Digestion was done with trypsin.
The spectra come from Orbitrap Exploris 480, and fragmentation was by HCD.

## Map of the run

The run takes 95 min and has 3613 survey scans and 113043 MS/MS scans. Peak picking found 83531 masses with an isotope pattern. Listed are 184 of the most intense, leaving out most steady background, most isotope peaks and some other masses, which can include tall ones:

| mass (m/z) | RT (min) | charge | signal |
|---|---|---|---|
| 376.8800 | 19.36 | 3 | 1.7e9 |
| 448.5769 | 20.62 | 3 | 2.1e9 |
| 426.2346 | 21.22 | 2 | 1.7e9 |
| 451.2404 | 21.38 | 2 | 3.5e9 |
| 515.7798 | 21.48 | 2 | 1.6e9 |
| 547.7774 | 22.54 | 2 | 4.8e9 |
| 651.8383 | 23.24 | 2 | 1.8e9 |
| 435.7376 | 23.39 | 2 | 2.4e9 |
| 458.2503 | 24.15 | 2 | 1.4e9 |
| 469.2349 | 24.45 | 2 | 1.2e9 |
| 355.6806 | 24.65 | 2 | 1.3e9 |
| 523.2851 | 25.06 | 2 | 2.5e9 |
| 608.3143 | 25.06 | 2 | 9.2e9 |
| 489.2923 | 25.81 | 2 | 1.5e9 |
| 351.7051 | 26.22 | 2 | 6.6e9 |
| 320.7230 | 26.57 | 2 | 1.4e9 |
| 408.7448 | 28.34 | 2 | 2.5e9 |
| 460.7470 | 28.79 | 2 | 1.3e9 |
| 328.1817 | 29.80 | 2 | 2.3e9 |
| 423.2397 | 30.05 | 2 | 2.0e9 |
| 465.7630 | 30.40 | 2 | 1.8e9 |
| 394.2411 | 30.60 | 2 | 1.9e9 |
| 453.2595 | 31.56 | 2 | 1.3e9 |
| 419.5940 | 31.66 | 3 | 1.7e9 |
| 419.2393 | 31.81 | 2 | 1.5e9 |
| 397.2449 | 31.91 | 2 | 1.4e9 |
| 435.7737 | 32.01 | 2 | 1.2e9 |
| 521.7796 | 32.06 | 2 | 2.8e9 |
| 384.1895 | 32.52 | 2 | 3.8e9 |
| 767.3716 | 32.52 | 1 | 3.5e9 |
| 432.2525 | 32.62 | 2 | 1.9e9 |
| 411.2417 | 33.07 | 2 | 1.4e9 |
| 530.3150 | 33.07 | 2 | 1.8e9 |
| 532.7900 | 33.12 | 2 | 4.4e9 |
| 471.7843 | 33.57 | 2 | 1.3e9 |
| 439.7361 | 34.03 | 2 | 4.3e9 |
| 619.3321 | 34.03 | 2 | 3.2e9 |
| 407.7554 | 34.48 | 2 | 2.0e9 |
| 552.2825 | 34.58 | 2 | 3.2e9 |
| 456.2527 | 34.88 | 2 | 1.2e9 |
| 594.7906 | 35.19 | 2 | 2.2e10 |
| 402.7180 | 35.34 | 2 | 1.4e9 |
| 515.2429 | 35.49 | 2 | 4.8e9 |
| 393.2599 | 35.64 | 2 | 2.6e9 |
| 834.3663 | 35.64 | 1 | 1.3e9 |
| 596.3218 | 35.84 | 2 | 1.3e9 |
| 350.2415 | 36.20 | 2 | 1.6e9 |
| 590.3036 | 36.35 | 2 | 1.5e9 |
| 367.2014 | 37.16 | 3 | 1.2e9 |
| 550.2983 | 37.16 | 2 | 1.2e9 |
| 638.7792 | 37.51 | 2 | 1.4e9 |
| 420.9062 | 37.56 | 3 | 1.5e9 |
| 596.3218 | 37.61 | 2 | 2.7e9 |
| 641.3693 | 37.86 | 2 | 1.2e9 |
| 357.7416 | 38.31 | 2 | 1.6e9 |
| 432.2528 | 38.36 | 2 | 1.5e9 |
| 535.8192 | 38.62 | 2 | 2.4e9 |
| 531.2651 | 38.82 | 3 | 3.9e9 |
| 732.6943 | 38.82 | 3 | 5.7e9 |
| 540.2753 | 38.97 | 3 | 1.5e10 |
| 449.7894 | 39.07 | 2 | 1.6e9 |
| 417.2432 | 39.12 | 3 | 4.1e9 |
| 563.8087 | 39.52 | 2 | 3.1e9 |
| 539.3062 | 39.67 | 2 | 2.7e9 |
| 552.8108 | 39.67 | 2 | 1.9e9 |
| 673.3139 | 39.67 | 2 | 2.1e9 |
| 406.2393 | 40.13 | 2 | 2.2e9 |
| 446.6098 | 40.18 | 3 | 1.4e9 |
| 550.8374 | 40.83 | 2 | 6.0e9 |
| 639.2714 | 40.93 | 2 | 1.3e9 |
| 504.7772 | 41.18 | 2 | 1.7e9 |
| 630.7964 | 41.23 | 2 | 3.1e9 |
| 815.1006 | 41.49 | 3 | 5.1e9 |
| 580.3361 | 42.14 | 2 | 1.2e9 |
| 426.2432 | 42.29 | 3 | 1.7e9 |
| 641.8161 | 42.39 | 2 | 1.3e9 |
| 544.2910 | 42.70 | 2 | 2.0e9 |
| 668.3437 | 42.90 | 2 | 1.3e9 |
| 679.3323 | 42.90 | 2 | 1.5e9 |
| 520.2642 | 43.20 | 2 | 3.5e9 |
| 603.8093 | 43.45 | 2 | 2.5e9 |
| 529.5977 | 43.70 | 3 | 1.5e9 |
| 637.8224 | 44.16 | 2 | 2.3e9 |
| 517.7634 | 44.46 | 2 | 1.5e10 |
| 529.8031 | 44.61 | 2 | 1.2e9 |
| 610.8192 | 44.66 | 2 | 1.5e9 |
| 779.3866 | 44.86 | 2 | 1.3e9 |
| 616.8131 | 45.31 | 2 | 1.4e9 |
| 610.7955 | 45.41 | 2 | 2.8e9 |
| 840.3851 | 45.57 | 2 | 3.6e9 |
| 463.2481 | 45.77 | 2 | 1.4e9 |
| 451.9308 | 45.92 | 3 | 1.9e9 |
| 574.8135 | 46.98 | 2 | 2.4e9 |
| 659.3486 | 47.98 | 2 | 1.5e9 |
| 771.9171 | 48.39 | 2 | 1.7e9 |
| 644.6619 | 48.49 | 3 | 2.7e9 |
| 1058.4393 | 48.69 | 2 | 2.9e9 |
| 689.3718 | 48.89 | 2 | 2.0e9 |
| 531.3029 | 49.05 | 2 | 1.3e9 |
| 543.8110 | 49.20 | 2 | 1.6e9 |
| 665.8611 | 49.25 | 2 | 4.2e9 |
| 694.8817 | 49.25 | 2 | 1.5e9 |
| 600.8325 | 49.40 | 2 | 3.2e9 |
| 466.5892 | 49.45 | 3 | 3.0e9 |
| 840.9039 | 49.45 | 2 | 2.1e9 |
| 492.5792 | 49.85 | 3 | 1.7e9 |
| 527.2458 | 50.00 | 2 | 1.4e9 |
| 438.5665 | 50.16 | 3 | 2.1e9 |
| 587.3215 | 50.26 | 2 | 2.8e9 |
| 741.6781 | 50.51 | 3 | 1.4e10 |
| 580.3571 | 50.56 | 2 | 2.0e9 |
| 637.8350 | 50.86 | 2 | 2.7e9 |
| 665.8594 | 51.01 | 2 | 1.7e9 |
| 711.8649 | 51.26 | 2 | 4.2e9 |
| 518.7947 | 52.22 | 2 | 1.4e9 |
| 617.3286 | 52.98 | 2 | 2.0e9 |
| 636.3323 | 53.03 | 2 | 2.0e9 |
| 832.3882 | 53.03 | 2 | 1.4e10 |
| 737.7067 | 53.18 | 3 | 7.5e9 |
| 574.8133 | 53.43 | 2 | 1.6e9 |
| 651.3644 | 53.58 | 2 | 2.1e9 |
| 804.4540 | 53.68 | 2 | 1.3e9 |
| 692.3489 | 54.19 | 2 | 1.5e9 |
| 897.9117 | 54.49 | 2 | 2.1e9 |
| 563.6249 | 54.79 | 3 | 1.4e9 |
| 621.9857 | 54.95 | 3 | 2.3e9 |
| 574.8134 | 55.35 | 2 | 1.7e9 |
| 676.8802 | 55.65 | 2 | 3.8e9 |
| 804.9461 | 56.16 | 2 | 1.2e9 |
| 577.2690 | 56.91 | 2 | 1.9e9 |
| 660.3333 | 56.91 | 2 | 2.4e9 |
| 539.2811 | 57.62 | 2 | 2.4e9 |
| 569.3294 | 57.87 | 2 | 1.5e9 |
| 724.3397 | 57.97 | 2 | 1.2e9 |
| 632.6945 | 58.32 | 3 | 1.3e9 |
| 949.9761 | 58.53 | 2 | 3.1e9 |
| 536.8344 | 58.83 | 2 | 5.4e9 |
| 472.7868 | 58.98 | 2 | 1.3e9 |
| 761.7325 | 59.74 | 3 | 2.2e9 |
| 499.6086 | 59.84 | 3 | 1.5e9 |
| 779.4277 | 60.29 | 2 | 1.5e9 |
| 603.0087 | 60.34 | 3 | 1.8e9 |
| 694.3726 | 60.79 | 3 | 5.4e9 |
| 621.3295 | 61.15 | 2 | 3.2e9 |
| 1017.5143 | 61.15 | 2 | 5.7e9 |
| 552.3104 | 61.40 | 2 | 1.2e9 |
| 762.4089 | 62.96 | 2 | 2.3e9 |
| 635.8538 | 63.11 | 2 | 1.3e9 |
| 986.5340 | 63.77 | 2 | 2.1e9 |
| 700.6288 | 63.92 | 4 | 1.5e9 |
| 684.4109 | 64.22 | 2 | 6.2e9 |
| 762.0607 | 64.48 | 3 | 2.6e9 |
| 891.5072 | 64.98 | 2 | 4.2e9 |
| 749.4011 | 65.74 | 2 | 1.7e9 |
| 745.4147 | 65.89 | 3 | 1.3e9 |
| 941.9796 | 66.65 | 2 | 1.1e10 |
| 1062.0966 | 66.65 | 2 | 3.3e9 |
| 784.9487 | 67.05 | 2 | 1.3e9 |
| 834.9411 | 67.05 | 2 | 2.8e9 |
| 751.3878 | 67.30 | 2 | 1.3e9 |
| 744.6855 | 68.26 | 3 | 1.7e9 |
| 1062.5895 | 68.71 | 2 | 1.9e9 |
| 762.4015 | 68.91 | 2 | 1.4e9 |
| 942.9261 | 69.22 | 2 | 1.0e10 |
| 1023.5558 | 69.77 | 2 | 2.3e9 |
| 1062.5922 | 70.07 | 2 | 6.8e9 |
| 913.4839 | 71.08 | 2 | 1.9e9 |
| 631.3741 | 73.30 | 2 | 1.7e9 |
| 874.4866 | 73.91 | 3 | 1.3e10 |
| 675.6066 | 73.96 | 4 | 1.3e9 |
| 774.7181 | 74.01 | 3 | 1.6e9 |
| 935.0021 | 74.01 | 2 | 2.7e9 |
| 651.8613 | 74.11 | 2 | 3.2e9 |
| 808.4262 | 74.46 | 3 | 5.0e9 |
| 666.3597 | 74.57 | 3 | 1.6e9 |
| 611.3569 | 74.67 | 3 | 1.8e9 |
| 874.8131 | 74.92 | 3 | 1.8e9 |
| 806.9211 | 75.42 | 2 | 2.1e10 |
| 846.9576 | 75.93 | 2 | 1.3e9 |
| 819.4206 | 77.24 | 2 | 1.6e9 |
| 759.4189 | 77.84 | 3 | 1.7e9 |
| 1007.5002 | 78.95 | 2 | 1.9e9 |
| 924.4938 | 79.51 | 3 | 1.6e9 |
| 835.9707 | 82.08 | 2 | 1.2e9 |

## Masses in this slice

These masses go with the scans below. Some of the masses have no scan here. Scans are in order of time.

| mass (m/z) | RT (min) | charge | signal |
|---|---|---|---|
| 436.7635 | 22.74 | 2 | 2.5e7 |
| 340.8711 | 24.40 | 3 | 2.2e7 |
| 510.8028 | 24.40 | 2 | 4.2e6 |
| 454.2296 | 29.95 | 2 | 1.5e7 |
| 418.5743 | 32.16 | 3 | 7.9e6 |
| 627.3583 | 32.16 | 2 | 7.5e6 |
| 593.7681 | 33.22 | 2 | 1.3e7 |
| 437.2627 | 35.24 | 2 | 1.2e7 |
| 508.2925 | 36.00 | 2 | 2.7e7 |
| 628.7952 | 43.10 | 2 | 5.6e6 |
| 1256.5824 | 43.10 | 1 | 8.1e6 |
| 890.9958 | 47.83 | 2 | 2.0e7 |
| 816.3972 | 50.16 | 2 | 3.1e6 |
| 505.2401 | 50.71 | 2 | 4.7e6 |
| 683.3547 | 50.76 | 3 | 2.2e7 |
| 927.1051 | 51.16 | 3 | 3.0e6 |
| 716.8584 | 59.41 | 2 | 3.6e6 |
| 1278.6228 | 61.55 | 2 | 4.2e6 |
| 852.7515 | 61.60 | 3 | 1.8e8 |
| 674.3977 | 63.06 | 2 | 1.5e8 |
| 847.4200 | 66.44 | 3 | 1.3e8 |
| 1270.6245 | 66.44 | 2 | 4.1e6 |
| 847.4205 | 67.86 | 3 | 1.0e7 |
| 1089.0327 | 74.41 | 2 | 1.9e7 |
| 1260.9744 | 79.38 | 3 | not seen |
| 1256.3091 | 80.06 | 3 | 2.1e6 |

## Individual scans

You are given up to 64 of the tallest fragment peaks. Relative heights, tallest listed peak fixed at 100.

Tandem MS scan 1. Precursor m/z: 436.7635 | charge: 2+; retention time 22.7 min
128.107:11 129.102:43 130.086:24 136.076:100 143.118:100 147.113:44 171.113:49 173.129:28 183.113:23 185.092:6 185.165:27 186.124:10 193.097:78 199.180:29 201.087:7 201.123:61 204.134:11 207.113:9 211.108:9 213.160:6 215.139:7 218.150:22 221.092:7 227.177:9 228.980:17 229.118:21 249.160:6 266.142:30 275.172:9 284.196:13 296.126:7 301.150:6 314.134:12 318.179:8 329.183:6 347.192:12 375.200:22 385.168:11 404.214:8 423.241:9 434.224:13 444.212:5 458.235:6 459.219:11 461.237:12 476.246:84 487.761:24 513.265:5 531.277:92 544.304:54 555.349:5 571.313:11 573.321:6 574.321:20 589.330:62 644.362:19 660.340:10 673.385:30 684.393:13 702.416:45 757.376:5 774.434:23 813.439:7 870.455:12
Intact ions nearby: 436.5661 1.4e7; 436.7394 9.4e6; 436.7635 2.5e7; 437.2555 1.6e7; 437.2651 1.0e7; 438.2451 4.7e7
Fragment annotation: 147.113 [y1 +K]; 204.134 [y2 +G]; 318.179 [y3 +N]; 375.200 [y4 +G]; 476.246 [y5 +T]; 589.330 [y6 +I]; 702.416 [y7 +I]; 171.113 [b2 +AV]; 284.196 [b3 +I]; 555.349 [b6 +ITG]; 129.102 [y1-H2O]; 130.086 [y1-NH3]; 186.124 [y2-H2O]; 301.150 [y3-NH3]; 458.235 [y5-H2O]; 459.219 [y5-NH3]; 143.118 [a2]
Candidates, best first: {"AVIITGNGK": "secure"}

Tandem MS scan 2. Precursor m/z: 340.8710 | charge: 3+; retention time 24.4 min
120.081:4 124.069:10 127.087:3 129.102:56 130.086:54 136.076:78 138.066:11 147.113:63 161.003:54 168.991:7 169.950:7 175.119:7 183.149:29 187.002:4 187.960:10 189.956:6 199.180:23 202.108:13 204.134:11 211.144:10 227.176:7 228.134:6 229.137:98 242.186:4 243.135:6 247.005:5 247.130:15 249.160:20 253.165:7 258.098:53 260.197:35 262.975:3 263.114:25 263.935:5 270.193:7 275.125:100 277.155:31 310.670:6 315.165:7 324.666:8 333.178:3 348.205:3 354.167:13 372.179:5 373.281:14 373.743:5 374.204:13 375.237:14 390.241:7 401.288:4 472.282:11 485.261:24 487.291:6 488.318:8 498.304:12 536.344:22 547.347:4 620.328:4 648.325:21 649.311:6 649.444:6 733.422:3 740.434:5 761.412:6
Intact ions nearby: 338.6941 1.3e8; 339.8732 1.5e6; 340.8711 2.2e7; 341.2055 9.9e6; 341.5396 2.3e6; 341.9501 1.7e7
Fragment annotation: 147.113 [y1 +K]; 260.197 [y2 +I]; 373.281 [y3 +L]; 536.344 [y4 +Y]; 373.743 [y6²⁺ +PL]; 275.125 [b2 +HH]; 138.066 [b2²⁺]; 372.179 [b3 +P]; 485.261 [b4 +L]; 243.135 [b4²⁺]; 648.325 [b5 +Y]; 324.666 [b5²⁺]; 761.412 [b6 +L]; 129.102 [y1-H2O]; 130.086 [y1-NH3]; 242.186 [y2-H2O]; 354.167 [b3-H2O]; 247.130 [a2]; 620.328 [a5]; 183.149 [int. PL-CO]; 199.180 [int. LI-CO]; 211.144 [int. PL]; 227.176 [int. LI]; 249.160 [int. LY-CO]; 277.155 [int. LY]; 348.205 [int. HPL]; 390.241 [int. LYL]; 487.291 [int. PLYL]; 136.076 [immonium Y]
Candidates, best first: {"HHPLYLIK": "secure"}

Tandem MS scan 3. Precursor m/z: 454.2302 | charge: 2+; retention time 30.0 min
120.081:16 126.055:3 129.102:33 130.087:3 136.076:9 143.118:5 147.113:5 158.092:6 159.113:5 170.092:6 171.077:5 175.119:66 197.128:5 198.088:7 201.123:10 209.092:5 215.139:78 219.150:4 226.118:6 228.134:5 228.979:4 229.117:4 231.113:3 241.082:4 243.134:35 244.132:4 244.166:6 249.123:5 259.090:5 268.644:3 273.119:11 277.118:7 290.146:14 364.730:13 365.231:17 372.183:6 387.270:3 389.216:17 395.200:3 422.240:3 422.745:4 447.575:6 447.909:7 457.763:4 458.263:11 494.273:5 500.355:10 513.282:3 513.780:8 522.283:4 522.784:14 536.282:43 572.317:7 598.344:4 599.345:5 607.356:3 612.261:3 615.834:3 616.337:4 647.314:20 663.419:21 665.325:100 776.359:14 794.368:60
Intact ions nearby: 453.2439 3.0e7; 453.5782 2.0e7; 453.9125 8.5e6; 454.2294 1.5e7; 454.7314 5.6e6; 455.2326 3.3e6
Fragment annotation: 175.119 [y1 +R]; 290.146 [y2 +D]; 389.216 [y3 +V]; 536.282 [y4 +F]; 268.644 [y4²⁺]; 665.325 [y5 +E]; 794.368 [y6 +E]; 243.134 [b2 +LE]; 158.092 [y1-NH3]; 273.119 [y2-NH3]; 647.314 [y5-H2O]; 776.359 [y6-H2O]; 215.139 [a2]; 241.082 [int. EE-H2O]; 249.123 [int. EF-CO]; 259.090 [int. EE]; 277.118 [int. EF]; 120.081 [immonium F]
Candidates, best first: {"LEEFVDR": "secure"}

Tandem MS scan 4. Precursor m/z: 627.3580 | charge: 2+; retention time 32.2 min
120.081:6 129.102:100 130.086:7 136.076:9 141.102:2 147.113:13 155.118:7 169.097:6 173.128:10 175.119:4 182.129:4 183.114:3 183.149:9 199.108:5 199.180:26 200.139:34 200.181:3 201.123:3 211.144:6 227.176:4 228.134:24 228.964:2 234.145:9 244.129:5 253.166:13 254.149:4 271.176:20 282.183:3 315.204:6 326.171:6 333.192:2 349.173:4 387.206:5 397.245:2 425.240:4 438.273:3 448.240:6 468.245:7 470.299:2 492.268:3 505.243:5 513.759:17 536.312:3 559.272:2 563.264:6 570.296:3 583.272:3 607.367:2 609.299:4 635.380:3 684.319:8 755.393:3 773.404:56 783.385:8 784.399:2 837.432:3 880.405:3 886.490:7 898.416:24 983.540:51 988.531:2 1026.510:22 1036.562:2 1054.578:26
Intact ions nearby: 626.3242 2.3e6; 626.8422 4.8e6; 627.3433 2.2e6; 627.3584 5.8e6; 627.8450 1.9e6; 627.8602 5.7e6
Fragment annotation: 147.113 [y1 +K]; 349.173 [y3 +SD]; 448.240 [y4 +V]; 563.264 [y5 +D]; 773.404 [y7 +PL]; 387.206 [y7²⁺]; 886.490 [y8 +L]; 983.540 [y9 +P]; 1054.578 [y10 +A]; 200.139 [b2 +AK]; 271.176 [b3 +A]; 129.102 [y1-H2O]; 130.086 [y1-NH3]; 244.129 [y2-H2O]; 755.393 [y7-H2O]; 1036.562 [y10-H2O]; 182.129 [b2-H2O]; 183.114 [b2-NH3]; 253.166 [b3-H2O]; 254.149 [b3-NH3]; 141.102 [int. AP-CO]; 169.097 [int. AP]; 183.149 [int. PL-CO]; 211.144 [int. PL]; 282.183 [int. APL]; 326.171 [int. PLD]; 425.240 [int. PLDV]; 635.380 [int. PLPLDV]
Candidates, best first: {"AKAPLPLDVSDK": "secure"}

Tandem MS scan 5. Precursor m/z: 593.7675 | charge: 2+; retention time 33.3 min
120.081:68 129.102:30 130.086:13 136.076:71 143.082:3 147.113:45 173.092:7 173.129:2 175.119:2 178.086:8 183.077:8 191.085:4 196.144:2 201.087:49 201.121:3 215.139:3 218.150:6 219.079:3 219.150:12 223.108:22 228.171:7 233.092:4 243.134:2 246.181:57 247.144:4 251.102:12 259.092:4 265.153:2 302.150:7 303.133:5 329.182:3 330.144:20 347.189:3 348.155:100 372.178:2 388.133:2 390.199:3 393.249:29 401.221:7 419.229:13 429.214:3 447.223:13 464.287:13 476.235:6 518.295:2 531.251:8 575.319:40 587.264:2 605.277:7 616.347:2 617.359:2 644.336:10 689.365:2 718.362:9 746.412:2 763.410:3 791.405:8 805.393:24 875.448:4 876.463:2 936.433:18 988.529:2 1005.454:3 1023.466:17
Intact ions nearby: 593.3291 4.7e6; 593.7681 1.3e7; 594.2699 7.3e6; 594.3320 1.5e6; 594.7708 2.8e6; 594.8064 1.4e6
Fragment annotation: 147.113 [y1 +K]; 218.150 [y2 +A]; 347.189 [y3 +E]; 476.235 [y4 +E]; 605.277 [y5 +E]; 718.362 [y6 +L]; 805.393 [y7 +S]; 936.433 [y8 +M]; 1023.466 [y9 +S]; 251.102 [b2 +YS]; 129.102 [y1-H2O]; 130.086 [y1-NH3]; 201.121 [y2-NH3]; 329.182 [y3-H2O]; 587.264 [y5-H2O]; 1005.454 [y9-H2O]; 233.092 [b2-H2O]; 223.108 [a2]; 372.178 [int. LEE]; 388.133 [int. EEE]; 136.076 [immonium Y]
Candidates, best first: {"YSMSLEEEAK": "secure"}

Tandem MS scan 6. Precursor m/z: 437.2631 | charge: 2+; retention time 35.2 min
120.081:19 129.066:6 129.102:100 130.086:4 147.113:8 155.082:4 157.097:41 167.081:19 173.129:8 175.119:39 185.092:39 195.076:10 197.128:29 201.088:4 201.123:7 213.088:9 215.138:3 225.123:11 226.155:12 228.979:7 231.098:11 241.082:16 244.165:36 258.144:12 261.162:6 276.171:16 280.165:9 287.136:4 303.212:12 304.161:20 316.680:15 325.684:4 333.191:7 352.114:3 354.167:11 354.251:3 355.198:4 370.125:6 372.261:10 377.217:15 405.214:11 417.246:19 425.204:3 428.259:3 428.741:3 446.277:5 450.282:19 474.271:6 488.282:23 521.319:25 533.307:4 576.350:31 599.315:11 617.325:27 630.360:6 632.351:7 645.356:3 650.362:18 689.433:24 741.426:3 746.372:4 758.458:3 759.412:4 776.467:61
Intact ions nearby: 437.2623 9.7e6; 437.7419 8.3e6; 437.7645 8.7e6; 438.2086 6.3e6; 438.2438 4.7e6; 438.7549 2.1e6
Fragment annotation: 147.113 [y1 +K]; 244.165 [y2 +P]; 372.261 [y3 +K]; 576.350 [y5 +GF]; 689.433 [y6 +L]; 776.467 [y7 +S]; 185.092 [b2 +PS]; 355.198 [b4 +LG]; 630.360 [b6 +FK]; 129.102 [y1-H2O]; 130.086 [y1-NH3]; 226.155 [y2-H2O]; 354.251 [y3-H2O]; 758.458 [y7-H2O]; 167.081 [b2-H2O]; 280.165 [b3-H2O]; 157.097 [a2]; 428.259 [p-H2O²⁺]; 258.144 [int. SLG]; 333.191 [int. GFK]; 405.214 [int. SLGF]; 446.277 [int. LGFK]; 120.081 [immonium F]
Candidates, best first: {"PSLGFKPK": "secure"}

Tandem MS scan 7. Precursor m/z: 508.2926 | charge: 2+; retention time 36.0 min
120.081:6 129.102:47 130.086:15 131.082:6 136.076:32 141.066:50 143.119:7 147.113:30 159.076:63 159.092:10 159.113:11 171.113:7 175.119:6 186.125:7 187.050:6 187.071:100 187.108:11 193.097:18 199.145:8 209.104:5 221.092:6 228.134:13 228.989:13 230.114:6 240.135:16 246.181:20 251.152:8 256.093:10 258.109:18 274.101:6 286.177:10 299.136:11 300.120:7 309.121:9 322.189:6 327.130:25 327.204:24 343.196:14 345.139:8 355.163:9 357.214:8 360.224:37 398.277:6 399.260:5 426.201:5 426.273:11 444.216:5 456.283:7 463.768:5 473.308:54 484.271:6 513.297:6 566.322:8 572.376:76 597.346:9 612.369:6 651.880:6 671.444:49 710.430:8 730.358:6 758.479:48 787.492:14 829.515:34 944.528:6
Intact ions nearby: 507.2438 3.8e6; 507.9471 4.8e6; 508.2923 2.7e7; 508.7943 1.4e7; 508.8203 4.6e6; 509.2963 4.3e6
Fragment annotation: 147.113 [y1 +K]; 246.181 [y2 +V]; 360.224 [y3 +N]; 473.308 [y4 +L]; 572.376 [y5 +V]; 671.444 [y6 +V]; 758.479 [y7 +S]; 829.515 [y8 +A]; 187.071 [b2 +AD]; 258.109 [b3 +A]; 345.139 [b4 +S]; 129.102 [y1-H2O]; 130.086 [y1-NH3]; 343.196 [y3-NH3]; 456.283 [y4-NH3]; 463.768 [y9-H2O²⁺]; 327.130 [b4-H2O]; 426.201 [b5-H2O]; 159.076 [a2]; 230.114 [a3]; 159.113 [int. SV-CO]; 187.108 [int. SV]; 199.145 [int. VV]; 228.134 [int. LN]; 256.093 [int. DAS-H2O]; 274.101 [int. DAS]; 286.177 [int. SVV]; 327.204 [int. VLN]; 357.214 [int. ASVV]; 399.260 [int. SVVL]; 426.273 [int. VVLN]
Candidates, best first: {"ADASVVLNVK": "secure"}

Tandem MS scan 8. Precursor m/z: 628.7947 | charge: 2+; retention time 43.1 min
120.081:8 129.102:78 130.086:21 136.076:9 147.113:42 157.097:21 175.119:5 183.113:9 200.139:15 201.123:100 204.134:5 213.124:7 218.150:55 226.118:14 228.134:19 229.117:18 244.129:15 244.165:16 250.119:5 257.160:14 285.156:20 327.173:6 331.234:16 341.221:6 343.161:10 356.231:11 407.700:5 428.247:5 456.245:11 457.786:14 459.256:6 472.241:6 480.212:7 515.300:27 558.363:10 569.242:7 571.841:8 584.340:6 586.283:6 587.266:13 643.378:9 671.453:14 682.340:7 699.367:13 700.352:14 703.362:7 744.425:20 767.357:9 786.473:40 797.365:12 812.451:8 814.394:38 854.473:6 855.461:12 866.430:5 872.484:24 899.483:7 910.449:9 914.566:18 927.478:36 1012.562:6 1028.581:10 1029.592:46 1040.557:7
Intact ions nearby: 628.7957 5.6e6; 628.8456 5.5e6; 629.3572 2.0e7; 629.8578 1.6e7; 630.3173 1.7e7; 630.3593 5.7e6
Fragment annotation: 147.113 [y1 +K]; 480.212 [y4 +GEM(ox)]; 767.357 [y7 +STV]; 213.124 [b2 +(ac)-GI]; 129.102 [y1-H2O]; 130.086 [y1-NH3]; 703.362 [y7-CH4SO]; 866.430 [y8-CH4SO]; 136.076 [immonium Y]
Candidates, best first: {"(ac)-GINYSTVGEM(ox)K": "probable"}

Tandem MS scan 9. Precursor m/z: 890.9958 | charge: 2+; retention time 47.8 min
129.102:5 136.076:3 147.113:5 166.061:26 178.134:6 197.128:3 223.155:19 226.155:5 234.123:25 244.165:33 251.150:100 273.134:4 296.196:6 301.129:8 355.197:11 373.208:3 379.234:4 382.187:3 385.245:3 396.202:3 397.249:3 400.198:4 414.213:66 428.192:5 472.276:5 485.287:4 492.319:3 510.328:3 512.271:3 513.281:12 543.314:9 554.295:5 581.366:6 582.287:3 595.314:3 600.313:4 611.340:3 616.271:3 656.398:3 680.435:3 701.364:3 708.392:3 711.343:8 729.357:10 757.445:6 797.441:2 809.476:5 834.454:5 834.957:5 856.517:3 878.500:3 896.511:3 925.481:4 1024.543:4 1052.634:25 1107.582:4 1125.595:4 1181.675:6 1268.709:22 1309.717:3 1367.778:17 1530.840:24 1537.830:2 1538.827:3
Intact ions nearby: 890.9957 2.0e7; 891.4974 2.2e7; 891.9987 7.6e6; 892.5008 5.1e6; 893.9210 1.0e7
Fragment annotation: 147.113 [y1 +K]; 244.165 [y2 +P]; 373.208 [y3 +E]; 472.276 [y4 +V]; 543.314 [y5 +A]; 656.398 [y6 +I]; 757.445 [y7 +T]; 856.517 [y8 +V]; 1052.634 [y10 +PV]; 1181.675 [y11 +E]; 1268.709 [y12 +S]; 1367.778 [y13 +V]; 1530.840 [y14 +Y]; 834.454 [y15²⁺ +H]; 251.150 [b2 +LH]; 414.213 [b3 +Y]; 513.281 [b4 +V]; 600.313 [b5 +S]; 729.357 [b6 +E]; 925.481 [b8 +PV]; 1024.543 [b9 +V]; 1125.595 [b10 +T]; 1309.717 [b12 +IA]; 1537.830 [b14 +VE]; 129.102 [y1-H2O]; 226.155 [y2-H2O]; 355.197 [y3-H2O]; 396.202 [b3-H2O]; 711.343 [b6-H2O]; 1107.582 [b10-H2O]; 554.295 [b10-H2O²⁺]; 223.155 [a2]; 485.287 [a4]; 701.364 [a6]; 197.128 [int. PV]; 273.134 [int. HY-CO]; 296.196 [int. PVV]; 301.129 [int. HY]; 385.245 [int. VTIA]; 400.198 [int. HYV]; 510.328 [int. PVVTI]; 581.366 [int. PVVTIA]; 136.076 [immonium Y]; 834.957 [y15²⁺ isotope]; 1538.827 [b14 isotope]
Candidates, best first: {"LHYVSEPVVTIAVEPK": "secure"}

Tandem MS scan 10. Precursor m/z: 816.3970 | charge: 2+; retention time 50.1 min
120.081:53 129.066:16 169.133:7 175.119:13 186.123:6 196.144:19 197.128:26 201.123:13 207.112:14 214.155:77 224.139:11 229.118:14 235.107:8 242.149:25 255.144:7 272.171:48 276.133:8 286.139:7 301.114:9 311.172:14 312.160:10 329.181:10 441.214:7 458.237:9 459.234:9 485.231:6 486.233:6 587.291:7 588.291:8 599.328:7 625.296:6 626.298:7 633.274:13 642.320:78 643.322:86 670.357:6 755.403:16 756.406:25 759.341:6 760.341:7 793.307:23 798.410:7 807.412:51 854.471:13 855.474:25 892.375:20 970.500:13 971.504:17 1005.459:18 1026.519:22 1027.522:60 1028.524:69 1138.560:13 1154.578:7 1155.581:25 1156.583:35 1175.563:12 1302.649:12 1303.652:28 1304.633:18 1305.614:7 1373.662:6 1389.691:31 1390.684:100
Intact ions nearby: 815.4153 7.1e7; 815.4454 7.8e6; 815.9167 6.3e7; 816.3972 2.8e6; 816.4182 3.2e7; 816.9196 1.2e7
Fragment annotation: 175.119 [y1 +R]; 633.274 [y5]; 793.307 [y6 +C(cam)]; 892.375 [y7 +V]; 1005.459 [y8 +L]; 1175.563 [y10 +GL]; 588.291 [y10²⁺]; 229.118 [b2 +EV]; 201.123 [a2]
Candidates, best first: {"EVVEGLLVC(cam)P(ox)AC(cam)NR": "uncertain"}

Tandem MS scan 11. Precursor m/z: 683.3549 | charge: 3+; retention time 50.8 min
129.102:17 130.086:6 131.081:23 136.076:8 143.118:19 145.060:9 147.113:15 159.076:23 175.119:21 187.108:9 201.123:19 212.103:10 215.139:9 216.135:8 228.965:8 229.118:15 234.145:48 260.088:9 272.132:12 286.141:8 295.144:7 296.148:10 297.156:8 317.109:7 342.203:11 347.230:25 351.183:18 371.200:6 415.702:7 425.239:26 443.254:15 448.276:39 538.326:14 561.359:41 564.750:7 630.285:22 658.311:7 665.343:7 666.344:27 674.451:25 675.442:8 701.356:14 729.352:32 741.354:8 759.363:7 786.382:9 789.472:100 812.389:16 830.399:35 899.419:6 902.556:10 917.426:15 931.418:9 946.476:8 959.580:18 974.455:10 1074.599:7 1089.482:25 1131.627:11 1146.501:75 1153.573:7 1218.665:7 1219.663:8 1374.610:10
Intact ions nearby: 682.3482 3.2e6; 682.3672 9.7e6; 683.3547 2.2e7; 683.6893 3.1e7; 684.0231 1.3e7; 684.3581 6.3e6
Fragment annotation: 147.113 [y1 +K]; 234.145 [y2 +S]; 347.230 [y3 +I]; 448.276 [y4 +T]; 561.359 [y5 +L]; 674.451 [y6 +I]; 789.472 [y7 +D]; 902.556 [y8 +I]; 959.580 [y9 +G]; 1074.599 [y10 +D]; 1131.627 [y11 +G]; 1218.665 [y12 +S]; 159.076 [b2 +AS]; 630.285 [b6]; 729.352 [b7 +V]; 830.399 [b8 +T]; 415.702 [b8²⁺]; 917.426 [b9 +S]; 974.455 [b10 +G]; 1089.482 [b11 +D]; 1146.501 [b12 +G]; 1374.610 [b14 +ID]; 129.102 [y1-H2O]; 130.086 [y1-NH3]; 216.135 [y2-H2O]; 212.103 [b3-H2O]; 812.389 [b8-H2O]; 899.419 [b9-H2O]; 564.750 [b12-H2O²⁺]; 131.081 [a2]; 701.356 [a7]; 145.060 [int. SG]; 201.123 [int. VT]; 215.139 [int. LT]; 229.118 [int. ID]; 260.088 [int. SGD]; 286.141 [int. DGI]; 317.109 [int. SGDG]; 342.203 [int. IDI]; 1219.663 [y12 isotope]
Candidates, best first: {"ASAERDVTSGDGIDILTISK": "secure"}

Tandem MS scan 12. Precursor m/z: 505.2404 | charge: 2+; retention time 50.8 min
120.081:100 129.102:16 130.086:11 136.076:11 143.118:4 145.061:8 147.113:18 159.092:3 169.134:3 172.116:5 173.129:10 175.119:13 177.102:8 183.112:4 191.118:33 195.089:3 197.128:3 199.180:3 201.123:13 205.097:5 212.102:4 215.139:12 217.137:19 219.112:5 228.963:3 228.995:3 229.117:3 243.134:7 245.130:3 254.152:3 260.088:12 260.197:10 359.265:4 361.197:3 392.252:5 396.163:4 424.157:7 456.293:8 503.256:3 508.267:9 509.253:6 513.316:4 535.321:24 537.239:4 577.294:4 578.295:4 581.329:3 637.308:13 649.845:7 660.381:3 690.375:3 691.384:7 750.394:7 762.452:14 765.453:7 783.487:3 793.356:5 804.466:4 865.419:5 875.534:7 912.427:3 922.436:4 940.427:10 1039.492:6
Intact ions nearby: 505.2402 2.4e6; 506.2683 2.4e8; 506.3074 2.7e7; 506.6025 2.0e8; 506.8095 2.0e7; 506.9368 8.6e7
Fragment annotation: 175.119 [y1 +R]; 361.197 [y2 +W]; 508.267 [y3 +F]; 637.308 [y4 +E]; 750.394 [y5 +L]; 865.419 [y6 +D]; 922.436 [y7 +G]; 145.061 [b2 +SG]; 260.088 [b3 +D]; 120.081 [immonium F]; 159.092 [immonium W]
Candidates, best first: {"SGDLEFWR": "secure"}

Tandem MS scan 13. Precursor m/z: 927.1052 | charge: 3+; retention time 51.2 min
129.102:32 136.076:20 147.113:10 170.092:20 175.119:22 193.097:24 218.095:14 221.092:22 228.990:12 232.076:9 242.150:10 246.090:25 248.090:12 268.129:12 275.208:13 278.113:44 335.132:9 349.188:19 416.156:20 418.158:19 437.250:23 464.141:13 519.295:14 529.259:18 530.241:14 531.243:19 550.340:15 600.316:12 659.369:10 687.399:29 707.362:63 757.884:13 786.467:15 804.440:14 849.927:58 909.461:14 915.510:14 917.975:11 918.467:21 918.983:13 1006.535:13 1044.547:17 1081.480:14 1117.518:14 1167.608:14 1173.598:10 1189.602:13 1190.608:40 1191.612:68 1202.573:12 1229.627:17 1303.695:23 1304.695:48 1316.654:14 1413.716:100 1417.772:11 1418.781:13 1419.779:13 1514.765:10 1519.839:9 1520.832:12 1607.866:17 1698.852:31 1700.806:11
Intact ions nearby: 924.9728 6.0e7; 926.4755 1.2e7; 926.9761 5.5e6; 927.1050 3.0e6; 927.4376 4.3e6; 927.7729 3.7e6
Fragment annotation: 175.119 [y1 +R]; 437.250 [y3 +YV]; 550.340 [y4 +L]; 687.399 [y5 +H]; 786.467 [y6 +V]; 915.510 [y7 +E]; 1044.547 [y8 +E]; 1229.627 [y10 +GQ]; 1316.654 [y11 +S]; 1413.716 [y12 +P]; 707.362 [y12²⁺]; 1514.765 [y13 +T]; 757.884 [y13²⁺]; 1698.852 [y15 +PS]; 849.927 [y15²⁺]; 221.092 [b2 +GY]; 278.113 [b3 +G]; 600.316 [b7-H2O]; 193.097 [a2]; 232.076 [int. AC(cam)]; 242.150 [int. GLA]; 136.076 [immonium Y]
Candidates, best first: {"GYGVGLAC(cam)STDPSTPSGQEEVHLYVR": "secure"}

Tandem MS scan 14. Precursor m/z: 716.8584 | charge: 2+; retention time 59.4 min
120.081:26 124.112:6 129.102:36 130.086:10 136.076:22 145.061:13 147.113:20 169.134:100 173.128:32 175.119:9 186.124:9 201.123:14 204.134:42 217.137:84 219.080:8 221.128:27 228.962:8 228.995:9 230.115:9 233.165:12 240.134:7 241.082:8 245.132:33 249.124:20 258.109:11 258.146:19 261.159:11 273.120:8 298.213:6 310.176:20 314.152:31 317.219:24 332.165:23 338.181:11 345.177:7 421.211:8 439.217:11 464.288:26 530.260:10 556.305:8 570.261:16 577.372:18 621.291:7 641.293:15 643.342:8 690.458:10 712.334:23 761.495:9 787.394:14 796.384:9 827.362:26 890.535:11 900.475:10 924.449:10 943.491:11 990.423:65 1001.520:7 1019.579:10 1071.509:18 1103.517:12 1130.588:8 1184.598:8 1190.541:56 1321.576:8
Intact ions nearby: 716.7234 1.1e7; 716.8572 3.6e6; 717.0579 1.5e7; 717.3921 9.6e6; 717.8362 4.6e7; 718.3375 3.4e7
Fragment annotation: 175.119 [y1 +R]; 796.384 [y6]; 924.449 [y7 +Q]; 1071.509 [y8 +F]; 1184.598 [y9 +I]; 249.124 [b2 +TF]; 221.128 [a2]; 120.081 [immonium F]; 136.076 [immonium Y]
Candidates, best first: {"TFIFQDTEYIR": "probable"}

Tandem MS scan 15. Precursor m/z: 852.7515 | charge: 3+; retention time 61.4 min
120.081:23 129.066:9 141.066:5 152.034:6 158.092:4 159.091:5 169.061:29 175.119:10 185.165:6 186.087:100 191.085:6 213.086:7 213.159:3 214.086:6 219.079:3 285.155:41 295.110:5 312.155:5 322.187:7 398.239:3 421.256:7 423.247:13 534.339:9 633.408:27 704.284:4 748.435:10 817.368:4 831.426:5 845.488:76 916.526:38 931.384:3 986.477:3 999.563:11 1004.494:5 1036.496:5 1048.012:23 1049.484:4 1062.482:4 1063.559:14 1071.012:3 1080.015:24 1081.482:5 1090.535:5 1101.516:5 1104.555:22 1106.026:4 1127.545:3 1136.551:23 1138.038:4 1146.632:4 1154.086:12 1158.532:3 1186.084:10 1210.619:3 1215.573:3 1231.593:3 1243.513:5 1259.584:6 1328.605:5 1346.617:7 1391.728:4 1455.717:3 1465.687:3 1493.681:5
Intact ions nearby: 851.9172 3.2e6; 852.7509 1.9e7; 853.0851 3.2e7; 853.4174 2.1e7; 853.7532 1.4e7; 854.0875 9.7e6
Fragment annotation: 175.119 [y1 +R]; 322.187 [y2 +F]; 421.256 [y3 +V]; 534.339 [y4 +L]; 633.408 [y5 +V]; 748.435 [y6 +D]; 845.488 [y7 +P]; 423.247 [y7²⁺]; 916.526 [y8 +A]; 1063.559 [y9 +M(ox)]; 1210.619 [y10 +F]; 1036.496 [y18²⁺]; 1080.015 [y19²⁺ +S]; 1136.551 [y20²⁺ +I]; 1186.084 [y21²⁺ +V]; 186.087 [b2 +GQ]; 285.155 [b3 +V]; 398.239 [b4 +I]; 1259.584 [b12]; 1346.617 [b13 +S]; 1493.681 [b14 +F]; 999.563 [y9-CH4SO]; 1146.632 [y10-CH4SO]; 1004.494 [y18-CH4SO²⁺]; 1048.012 [y19-CH4SO²⁺]; 1104.555 [y20-CH4SO²⁺]; 1127.545 [y20-H2O²⁺]; 1154.086 [y21-CH4SO²⁺]; 169.061 [b2-NH3]; 1328.605 [b13-H2O]; 158.092 [a2]; 1231.593 [a12]; 1465.687 [a14]; 185.165 [int. VI-CO]; 191.085 [int. M(ox)A-CO]; 213.086 [int. PD]; 213.159 [int. VI]; 219.079 [int. M(ox)A]; 295.110 [int. FM(ox)]; 312.155 [int. PDV]; 120.081 [immonium F]
Candidates, best first: {"GQVISTEREDGSSFM(ox)APDVLVFR": "secure"}

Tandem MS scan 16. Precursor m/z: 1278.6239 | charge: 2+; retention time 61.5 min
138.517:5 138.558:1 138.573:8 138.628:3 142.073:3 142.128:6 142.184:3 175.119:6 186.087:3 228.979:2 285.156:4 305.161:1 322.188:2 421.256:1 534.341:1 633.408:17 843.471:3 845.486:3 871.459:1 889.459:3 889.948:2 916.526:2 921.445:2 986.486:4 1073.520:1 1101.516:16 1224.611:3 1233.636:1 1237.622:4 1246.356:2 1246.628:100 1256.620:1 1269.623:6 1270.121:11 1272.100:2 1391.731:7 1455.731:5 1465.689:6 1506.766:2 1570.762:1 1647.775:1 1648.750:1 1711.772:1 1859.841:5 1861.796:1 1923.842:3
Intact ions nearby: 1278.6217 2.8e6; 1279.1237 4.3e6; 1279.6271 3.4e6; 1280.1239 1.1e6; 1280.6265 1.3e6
Same neutral mass as scan 15, at another charge and at about the same time. The peaks in common include scan 15's b3, y1, y2, y3, y4, y5, y7 and y8.
Fragment annotation: 175.119 [y1 +R]; 322.188 [y2 +F]; 421.256 [y3 +V]; 534.341 [y4 +L]; 633.408 [y5 +V]; 845.486 [y7 +PD]; 916.526 [y8 +A]; 921.445 [y16²⁺]; 186.087 [b2 +GQ]; 285.156 [b3 +V]; 871.459 [b8]; 1711.772 [b16]; 1923.842 [b18 +PD]; 305.161 [y2-NH3]; 1859.841 [b18-CH4SO]; 843.471 [a8]; 1246.628 [p-CH4SO²⁺]; 1269.623 [p-H2O²⁺]; 1270.121 [p-NH3²⁺]
Candidates, best first: {"GQVISTEREDGSSFM(ox)APDVLVFR": "probable"}

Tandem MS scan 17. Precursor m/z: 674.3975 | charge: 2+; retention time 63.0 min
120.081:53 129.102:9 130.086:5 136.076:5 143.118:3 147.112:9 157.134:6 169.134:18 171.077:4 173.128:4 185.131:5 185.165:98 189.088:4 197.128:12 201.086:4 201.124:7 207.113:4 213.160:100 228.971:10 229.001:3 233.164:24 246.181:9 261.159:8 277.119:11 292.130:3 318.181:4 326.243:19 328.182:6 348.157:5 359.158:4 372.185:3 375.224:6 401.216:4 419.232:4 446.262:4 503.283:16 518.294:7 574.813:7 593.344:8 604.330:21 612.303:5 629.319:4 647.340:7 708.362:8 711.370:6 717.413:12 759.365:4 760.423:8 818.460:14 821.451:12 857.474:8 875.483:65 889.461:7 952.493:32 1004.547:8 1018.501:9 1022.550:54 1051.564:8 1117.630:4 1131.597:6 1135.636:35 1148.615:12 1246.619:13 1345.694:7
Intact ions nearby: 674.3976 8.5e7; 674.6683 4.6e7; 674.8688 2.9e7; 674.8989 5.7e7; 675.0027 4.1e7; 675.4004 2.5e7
Fragment annotation: none
Candidates, best first: none found

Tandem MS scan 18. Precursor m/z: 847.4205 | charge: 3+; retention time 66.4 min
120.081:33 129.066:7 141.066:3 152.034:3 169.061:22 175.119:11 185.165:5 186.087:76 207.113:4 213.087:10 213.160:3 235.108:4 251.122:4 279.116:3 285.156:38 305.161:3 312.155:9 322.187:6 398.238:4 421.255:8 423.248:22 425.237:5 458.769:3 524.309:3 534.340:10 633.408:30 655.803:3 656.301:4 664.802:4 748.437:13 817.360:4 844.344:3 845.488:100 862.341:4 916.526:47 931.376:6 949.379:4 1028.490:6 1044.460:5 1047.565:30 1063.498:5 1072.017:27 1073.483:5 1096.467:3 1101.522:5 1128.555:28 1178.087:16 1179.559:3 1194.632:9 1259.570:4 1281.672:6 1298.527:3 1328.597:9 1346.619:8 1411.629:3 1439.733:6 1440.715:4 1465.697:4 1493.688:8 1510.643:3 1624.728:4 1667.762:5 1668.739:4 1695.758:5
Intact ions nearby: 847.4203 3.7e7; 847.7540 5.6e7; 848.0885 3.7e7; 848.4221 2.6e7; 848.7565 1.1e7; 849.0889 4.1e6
Relative to scan 15, the neutral mass is about 15.99 Da lighter. Shared peaks include that scan's y2, y3, y4, y5, y6, y7, y7²⁺ and y8. Moved by the same mass, divided by the ion's charge: scan 15's y9 to 1047.565, y10 to 1194.632, y18²⁺ to 1028.490, y19²⁺ to 1072.017, y20²⁺ to 1128.555.
Fragment annotation: 175.119 [y1 +R]; 322.187 [y2 +F]; 421.255 [y3 +V]; 534.340 [y4 +L]; 633.408 [y5 +V]; 748.437 [y6 +D]; 845.488 [y7 +P]; 423.248 [y7²⁺]; 916.526 [y8 +A]; 458.769 [y8²⁺]; 1047.565 [y9 +M]; 1194.632 [y10 +F]; 1281.672 [y11 +S]; 1028.490 [y18²⁺]; 1072.017 [y19²⁺ +S]; 1128.555 [y20²⁺ +I]; 1178.087 [y21²⁺ +V]; 186.087 [b2 +GQ]; 285.156 [b3 +V]; 398.238 [b4 +I]; 1346.619 [b13]; 1493.688 [b14 +F]; 1624.728 [b15 +M]; 1695.758 [b16 +A]; 305.161 [y2-NH3]; 1063.498 [y19-NH3²⁺]; 169.061 [b2-NH3]; 1328.597 [b13-H2O]; 664.802 [b13-H2O²⁺]; 1101.522 [b21-NH3²⁺]; 1465.697 [a14]; 1667.762 [a16]; 185.165 [int. VI-CO]; 207.113 [int. SF-CO]; 213.087 [int. PD]; 213.160 [int. VI]; 235.108 [int. SF]; 251.122 [int. FM-CO]; 279.116 [int. FM]; 312.155 [int. PDV]; 425.237 [int. PDVL]; 524.309 [int. PDVLV]; 120.081 [immonium F]
Candidates, best first: {"GQVISTEREDGSSFMAPDVLVFR": "secure"}

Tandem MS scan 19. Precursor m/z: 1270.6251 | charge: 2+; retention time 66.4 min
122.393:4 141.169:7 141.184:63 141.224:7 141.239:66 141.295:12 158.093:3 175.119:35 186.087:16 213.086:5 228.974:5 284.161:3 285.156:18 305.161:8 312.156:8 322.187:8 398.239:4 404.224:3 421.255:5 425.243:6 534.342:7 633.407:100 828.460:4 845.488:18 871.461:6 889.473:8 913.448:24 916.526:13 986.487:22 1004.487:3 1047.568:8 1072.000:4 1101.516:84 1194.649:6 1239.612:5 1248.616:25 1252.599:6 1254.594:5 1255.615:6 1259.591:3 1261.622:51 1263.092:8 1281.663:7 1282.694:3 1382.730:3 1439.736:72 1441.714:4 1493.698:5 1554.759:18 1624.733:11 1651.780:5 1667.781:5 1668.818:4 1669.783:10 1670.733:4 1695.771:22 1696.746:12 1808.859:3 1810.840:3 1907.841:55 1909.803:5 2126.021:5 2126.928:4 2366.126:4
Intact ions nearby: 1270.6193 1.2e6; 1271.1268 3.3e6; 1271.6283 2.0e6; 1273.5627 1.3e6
Same neutral mass as scan 18, in a different charge state and at about the same time. The peaks in common include scan 18's y3, y4, y5, y7, y8, y9, y11 and y19²⁺.
Fragment annotation: 175.119 [y1 +R]; 322.187 [y2 +F]; 421.255 [y3 +V]; 534.342 [y4 +L]; 633.407 [y5 +V]; 845.488 [y7 +PD]; 916.526 [y8 +A]; 1047.568 [y9 +M]; 1281.663 [y11 +SF]; 1669.783 [y15]; 913.448 [y16²⁺ +R]; 1072.000 [y19²⁺ +STE]; 186.087 [b2 +GQ]; 285.156 [b3 +V]; 398.239 [b4 +I]; 871.461 [b8]; 1259.591 [b12]; 1493.698 [b14 +SF]; 1624.733 [b15 +M]; 1695.771 [b16 +A]; 1907.841 [b18 +PD]; 2366.126 [b22]; 305.161 [y2-NH3]; 404.224 [y3-NH3]; 828.460 [y7-NH3]; 1651.780 [y15-H2O]; 1808.859 [y16-NH3]; 1101.516 [b21-NH3²⁺]; 158.093 [a2]; 1261.622 [p-H2O²⁺]; 213.086 [int. PD]; 312.156 [int. PDV]; 425.243 [int. PDVL]
Candidates, best first: {"GQVISTEREDGSSFMAPDVLVFR": "uncertain", "GQVISTERDEGSSFMAPDVLVFR": "uncertain"}
Two adjacent residues could be the other way round.

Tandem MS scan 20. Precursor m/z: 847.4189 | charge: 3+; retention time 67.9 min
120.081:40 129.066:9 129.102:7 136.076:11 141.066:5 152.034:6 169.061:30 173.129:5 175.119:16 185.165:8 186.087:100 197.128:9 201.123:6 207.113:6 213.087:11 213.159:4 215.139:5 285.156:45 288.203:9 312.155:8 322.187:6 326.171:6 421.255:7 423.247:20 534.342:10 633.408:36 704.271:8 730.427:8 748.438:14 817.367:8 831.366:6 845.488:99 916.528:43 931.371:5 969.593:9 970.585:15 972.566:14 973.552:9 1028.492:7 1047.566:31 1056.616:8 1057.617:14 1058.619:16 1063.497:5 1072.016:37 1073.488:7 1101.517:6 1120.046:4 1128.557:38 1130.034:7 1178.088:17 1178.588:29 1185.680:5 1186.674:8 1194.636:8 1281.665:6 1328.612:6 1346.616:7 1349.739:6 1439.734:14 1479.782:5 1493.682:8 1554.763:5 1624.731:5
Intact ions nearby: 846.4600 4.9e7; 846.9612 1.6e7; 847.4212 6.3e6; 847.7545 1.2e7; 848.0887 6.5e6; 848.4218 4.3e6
Same precursor as scan 18, but 2 min later. Shared peaks include scan 18's y8, y9, y10, y11, y18²⁺, y19²⁺, y20²⁺ and y21²⁺.
Fragment annotation: 175.119 [y1 +R]; 322.187 [y2 +F]; 421.255 [y3 +V]; 534.342 [y4 +L]; 633.408 [y5 +V]; 748.438 [y6 +D]; 845.488 [y7 +P]; 423.247 [y7²⁺]; 916.528 [y8 +A]; 1047.566 [y9 +M]; 1194.636 [y10 +F]; 1281.665 [y11 +S]; 1028.492 [y18²⁺]; 1072.016 [y19²⁺ +S]; 1128.557 [y20²⁺ +I]; 1178.088 [y21²⁺ +V]; 186.087 [b2 +GQ]; 285.156 [b3 +V]; 1346.616 [b13]; 1493.682 [b14 +F]; 1624.731 [b15 +M]; 730.427 [y6-H2O]; 1063.497 [y19-NH3²⁺]; 1120.046 [y20-NH3²⁺]; 169.061 [b2-NH3]; 1328.612 [b13-H2O]; 1101.517 [b21-NH3²⁺]; 173.129 [int. IS-CO]; 185.165 [int. VI-CO]; 201.123 [int. IS]; 213.087 [int. PD]; 213.159 [int. VI]; 312.155 [int. PDV]; 120.081 [immonium F]; 1178.588 [y21²⁺ isotope]
Candidates, best first: {"GQVISTEREDGSSFMAPDVLVFR": "secure"}

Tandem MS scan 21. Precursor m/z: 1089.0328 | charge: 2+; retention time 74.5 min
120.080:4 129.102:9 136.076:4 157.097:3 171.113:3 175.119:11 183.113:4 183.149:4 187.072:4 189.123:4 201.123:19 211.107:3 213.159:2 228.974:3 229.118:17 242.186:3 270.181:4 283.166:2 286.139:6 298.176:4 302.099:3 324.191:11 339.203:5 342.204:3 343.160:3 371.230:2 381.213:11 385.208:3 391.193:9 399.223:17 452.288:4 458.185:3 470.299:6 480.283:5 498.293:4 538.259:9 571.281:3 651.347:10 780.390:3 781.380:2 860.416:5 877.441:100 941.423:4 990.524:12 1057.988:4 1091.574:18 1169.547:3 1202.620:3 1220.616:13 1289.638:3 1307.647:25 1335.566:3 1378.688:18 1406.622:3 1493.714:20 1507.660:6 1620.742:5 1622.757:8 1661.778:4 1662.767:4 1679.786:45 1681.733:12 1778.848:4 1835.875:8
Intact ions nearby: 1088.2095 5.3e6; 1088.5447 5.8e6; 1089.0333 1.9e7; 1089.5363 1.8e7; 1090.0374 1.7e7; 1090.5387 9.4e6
Fragment annotation: 175.119 [y1 +R]; 391.193 [y3 +SQ(deam)]; 538.259 [y4 +F]; 651.347 [y5 +L]; 780.390 [y6 +E]; 877.441 [y7 +P]; 990.524 [y8 +I]; 1091.574 [y9 +T]; 1220.616 [y10 +E]; 1307.647 [y11 +S]; 1378.688 [y12 +A]; 1493.714 [y13 +D]; 1622.757 [y14 +E]; 1679.786 [y15 +G]; 1778.848 [y16 +V]; 1835.875 [y17 +G]; 229.118 [b2 +EV]; 342.204 [b3 +L]; 399.223 [b4 +G]; 498.293 [b5 +V]; 860.416 [y7-NH3]; 1289.638 [y11-H2O]; 1661.778 [y15-H2O]; 1662.767 [y15-NH3]; 211.107 [b2-H2O]; 324.191 [b3-H2O]; 381.213 [b4-H2O]; 480.283 [b5-H2O]; 781.380 [b8-H2O]; 201.123 [a2]; 371.230 [a4]; 470.299 [a5]; 129.102 [int. GV-CO]; 157.097 [int. GV]; 171.113 [int. LG]; 187.072 [int. GE]; 213.159 [int. VL]; 270.181 [int. VLG]; 286.139 [int. VGE]; 302.099 [int. GED]; 343.160 [int. GVGE]; 120.080 [immonium F]
Candidates, best first: {"EVLGVGEDASETIPELFSQ(deam)R": "secure"}

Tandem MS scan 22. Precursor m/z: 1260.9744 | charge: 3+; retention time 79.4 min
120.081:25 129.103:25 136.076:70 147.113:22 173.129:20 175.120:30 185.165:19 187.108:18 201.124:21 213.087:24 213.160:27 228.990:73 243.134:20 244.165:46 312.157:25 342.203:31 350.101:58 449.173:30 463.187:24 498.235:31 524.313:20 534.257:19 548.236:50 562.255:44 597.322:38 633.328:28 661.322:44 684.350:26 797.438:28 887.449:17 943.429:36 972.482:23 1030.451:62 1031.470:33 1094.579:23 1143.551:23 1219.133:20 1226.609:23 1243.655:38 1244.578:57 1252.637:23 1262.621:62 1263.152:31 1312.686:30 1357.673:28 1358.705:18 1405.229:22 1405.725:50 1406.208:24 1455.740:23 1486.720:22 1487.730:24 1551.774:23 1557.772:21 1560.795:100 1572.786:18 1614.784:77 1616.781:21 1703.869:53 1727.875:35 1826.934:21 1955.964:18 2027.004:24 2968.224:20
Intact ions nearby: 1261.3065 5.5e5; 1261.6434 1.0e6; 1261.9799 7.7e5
Fragment annotation: 175.120 [y1 +R]; 943.429 [y7]; 1030.451 [y8 +S]; 1143.551 [y9 +I]; 1244.578 [y10 +T]; 1357.673 [y11 +I]; 1486.720 [y12 +E]; 1557.772 [y13 +A]; 1614.784 [y14 +G]; 1727.875 [y15 +I]; 1826.934 [y16 +V]; 1955.964 [y17 +E]; 2027.004 [y18 +A]; 1219.133 [y22²⁺]; 1405.229 [y25²⁺ +WVS]; 1560.795 [y28²⁺ +PDV]; 548.236 [b5]; 661.322 [b6 +I]; 972.482 [b9 +PDV]; 1551.774 [y28-H2O²⁺]; 633.328 [a6]; 312.157 [int. PDV]; 342.203 [int. EVI]; 350.101 [int. SDM(ox)]; 449.173 [int. VSDM(ox)]; 463.187 [int. SDM(ox)I]; 498.235 [int. PDVW]; 1405.725 [y25²⁺ isotope]; 1487.730 [y12 isotope]
Candidates, best first: {"VVSDM(ox)IPDVWVSPTLVAEVIGAEITISPLHTC(cam)C(cam)R": "secure"}

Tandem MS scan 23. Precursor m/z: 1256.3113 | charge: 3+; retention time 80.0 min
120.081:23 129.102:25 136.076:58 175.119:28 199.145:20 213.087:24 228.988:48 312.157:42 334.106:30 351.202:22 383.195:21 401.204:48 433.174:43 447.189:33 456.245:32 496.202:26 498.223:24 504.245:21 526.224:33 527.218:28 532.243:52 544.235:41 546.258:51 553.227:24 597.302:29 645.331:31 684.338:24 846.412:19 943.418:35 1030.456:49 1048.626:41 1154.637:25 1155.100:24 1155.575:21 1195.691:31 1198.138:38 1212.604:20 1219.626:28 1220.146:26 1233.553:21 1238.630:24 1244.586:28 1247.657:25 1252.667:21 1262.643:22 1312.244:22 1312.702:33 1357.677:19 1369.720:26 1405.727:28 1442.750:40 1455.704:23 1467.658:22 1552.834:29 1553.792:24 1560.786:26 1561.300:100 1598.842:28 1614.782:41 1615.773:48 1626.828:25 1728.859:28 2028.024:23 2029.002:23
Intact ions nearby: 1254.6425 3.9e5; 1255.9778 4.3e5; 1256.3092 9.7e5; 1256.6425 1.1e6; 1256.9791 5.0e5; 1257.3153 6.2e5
Fragment annotation: 175.119 [y1 +R]; 943.418 [y7]; 1030.456 [y8 +S]; 1244.586 [y10 +TI]; 1357.677 [y11 +I]; 1614.782 [y14 +GAE]; 1262.643 [y23²⁺]; 1560.786 [y28²⁺]; 199.145 [b2 +VV]; 401.204 [b4 +SD]; 532.243 [b5 +M]; 645.331 [b6 +I]; 383.195 [b4-H2O]; 312.157 [int. PDV]; 334.106 [int. SDM]; 433.174 [int. VSDM]; 447.189 [int. SDMI]; 597.302 [int. PDVWV]; 684.338 [int. PDVWVS]; 1561.300 [y28²⁺ isotope]; 1615.773 [y14 isotope]
Candidates, best first: {"VVSDMIPDVWVSPTLVAEVIGAEITISPLHTC(cam)C(cam)R with an M+2 precursor": "probable"}

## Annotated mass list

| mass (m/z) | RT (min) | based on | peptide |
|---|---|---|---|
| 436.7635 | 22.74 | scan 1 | AVIITGNGK |
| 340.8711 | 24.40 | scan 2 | HHPLYLIK |
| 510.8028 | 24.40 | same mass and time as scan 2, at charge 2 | HHPLYLIK |
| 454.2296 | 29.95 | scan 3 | LEEFVDR |
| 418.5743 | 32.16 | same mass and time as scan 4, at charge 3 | AKAPLPLDVSDK |
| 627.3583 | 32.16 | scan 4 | AKAPLPLDVSDK |
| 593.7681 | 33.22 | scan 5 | YSMSLEEEAK |
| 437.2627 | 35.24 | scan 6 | PSLGFKPK |
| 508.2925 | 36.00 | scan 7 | ADASVVLNVK |
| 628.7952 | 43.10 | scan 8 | (ac)-GINYSTVGEM(ox)K |
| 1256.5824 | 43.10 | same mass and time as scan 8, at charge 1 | (ac)-GINYSTVGEM(ox)K |
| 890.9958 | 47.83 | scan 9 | LHYVSEPVVTIAVEPK |
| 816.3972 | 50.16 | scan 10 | EVVEGLLVC(cam)P(ox)AC(cam)NR (only a guess) |
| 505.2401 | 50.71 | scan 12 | SGDLEFWR |
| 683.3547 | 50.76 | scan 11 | ASAERDVTSGDGIDILTISK |
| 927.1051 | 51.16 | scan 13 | GYGVGLAC(cam)STDPSTPSGQEEVHLYVR |
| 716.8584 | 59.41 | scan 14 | TFIFQDTEYIR |
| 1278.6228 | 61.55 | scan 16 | GQVISTEREDGSSFM(ox)APDVLVFR |
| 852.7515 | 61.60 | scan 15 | GQVISTEREDGSSFM(ox)APDVLVFR |
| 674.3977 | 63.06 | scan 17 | unknown |
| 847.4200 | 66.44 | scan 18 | GQVISTEREDGSSFMAPDVLVFR |
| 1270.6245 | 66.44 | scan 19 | GQVISTEREDGSSFMAPDVLVFR (uncertain) |
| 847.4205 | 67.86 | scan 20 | GQVISTEREDGSSFMAPDVLVFR |
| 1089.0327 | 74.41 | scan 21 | EVLGVGEDASETIPELFSQ(deam)R |
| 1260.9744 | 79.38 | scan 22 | VVSDM(ox)IPDVWVSPTLVAEVIGAEITISPLHTC(cam)C(cam)R |
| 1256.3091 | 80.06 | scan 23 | VVSDMIPDVWVSPTLVAEVIGAEITISPLHTC(cam)C(cam)R with an M+2 precursor |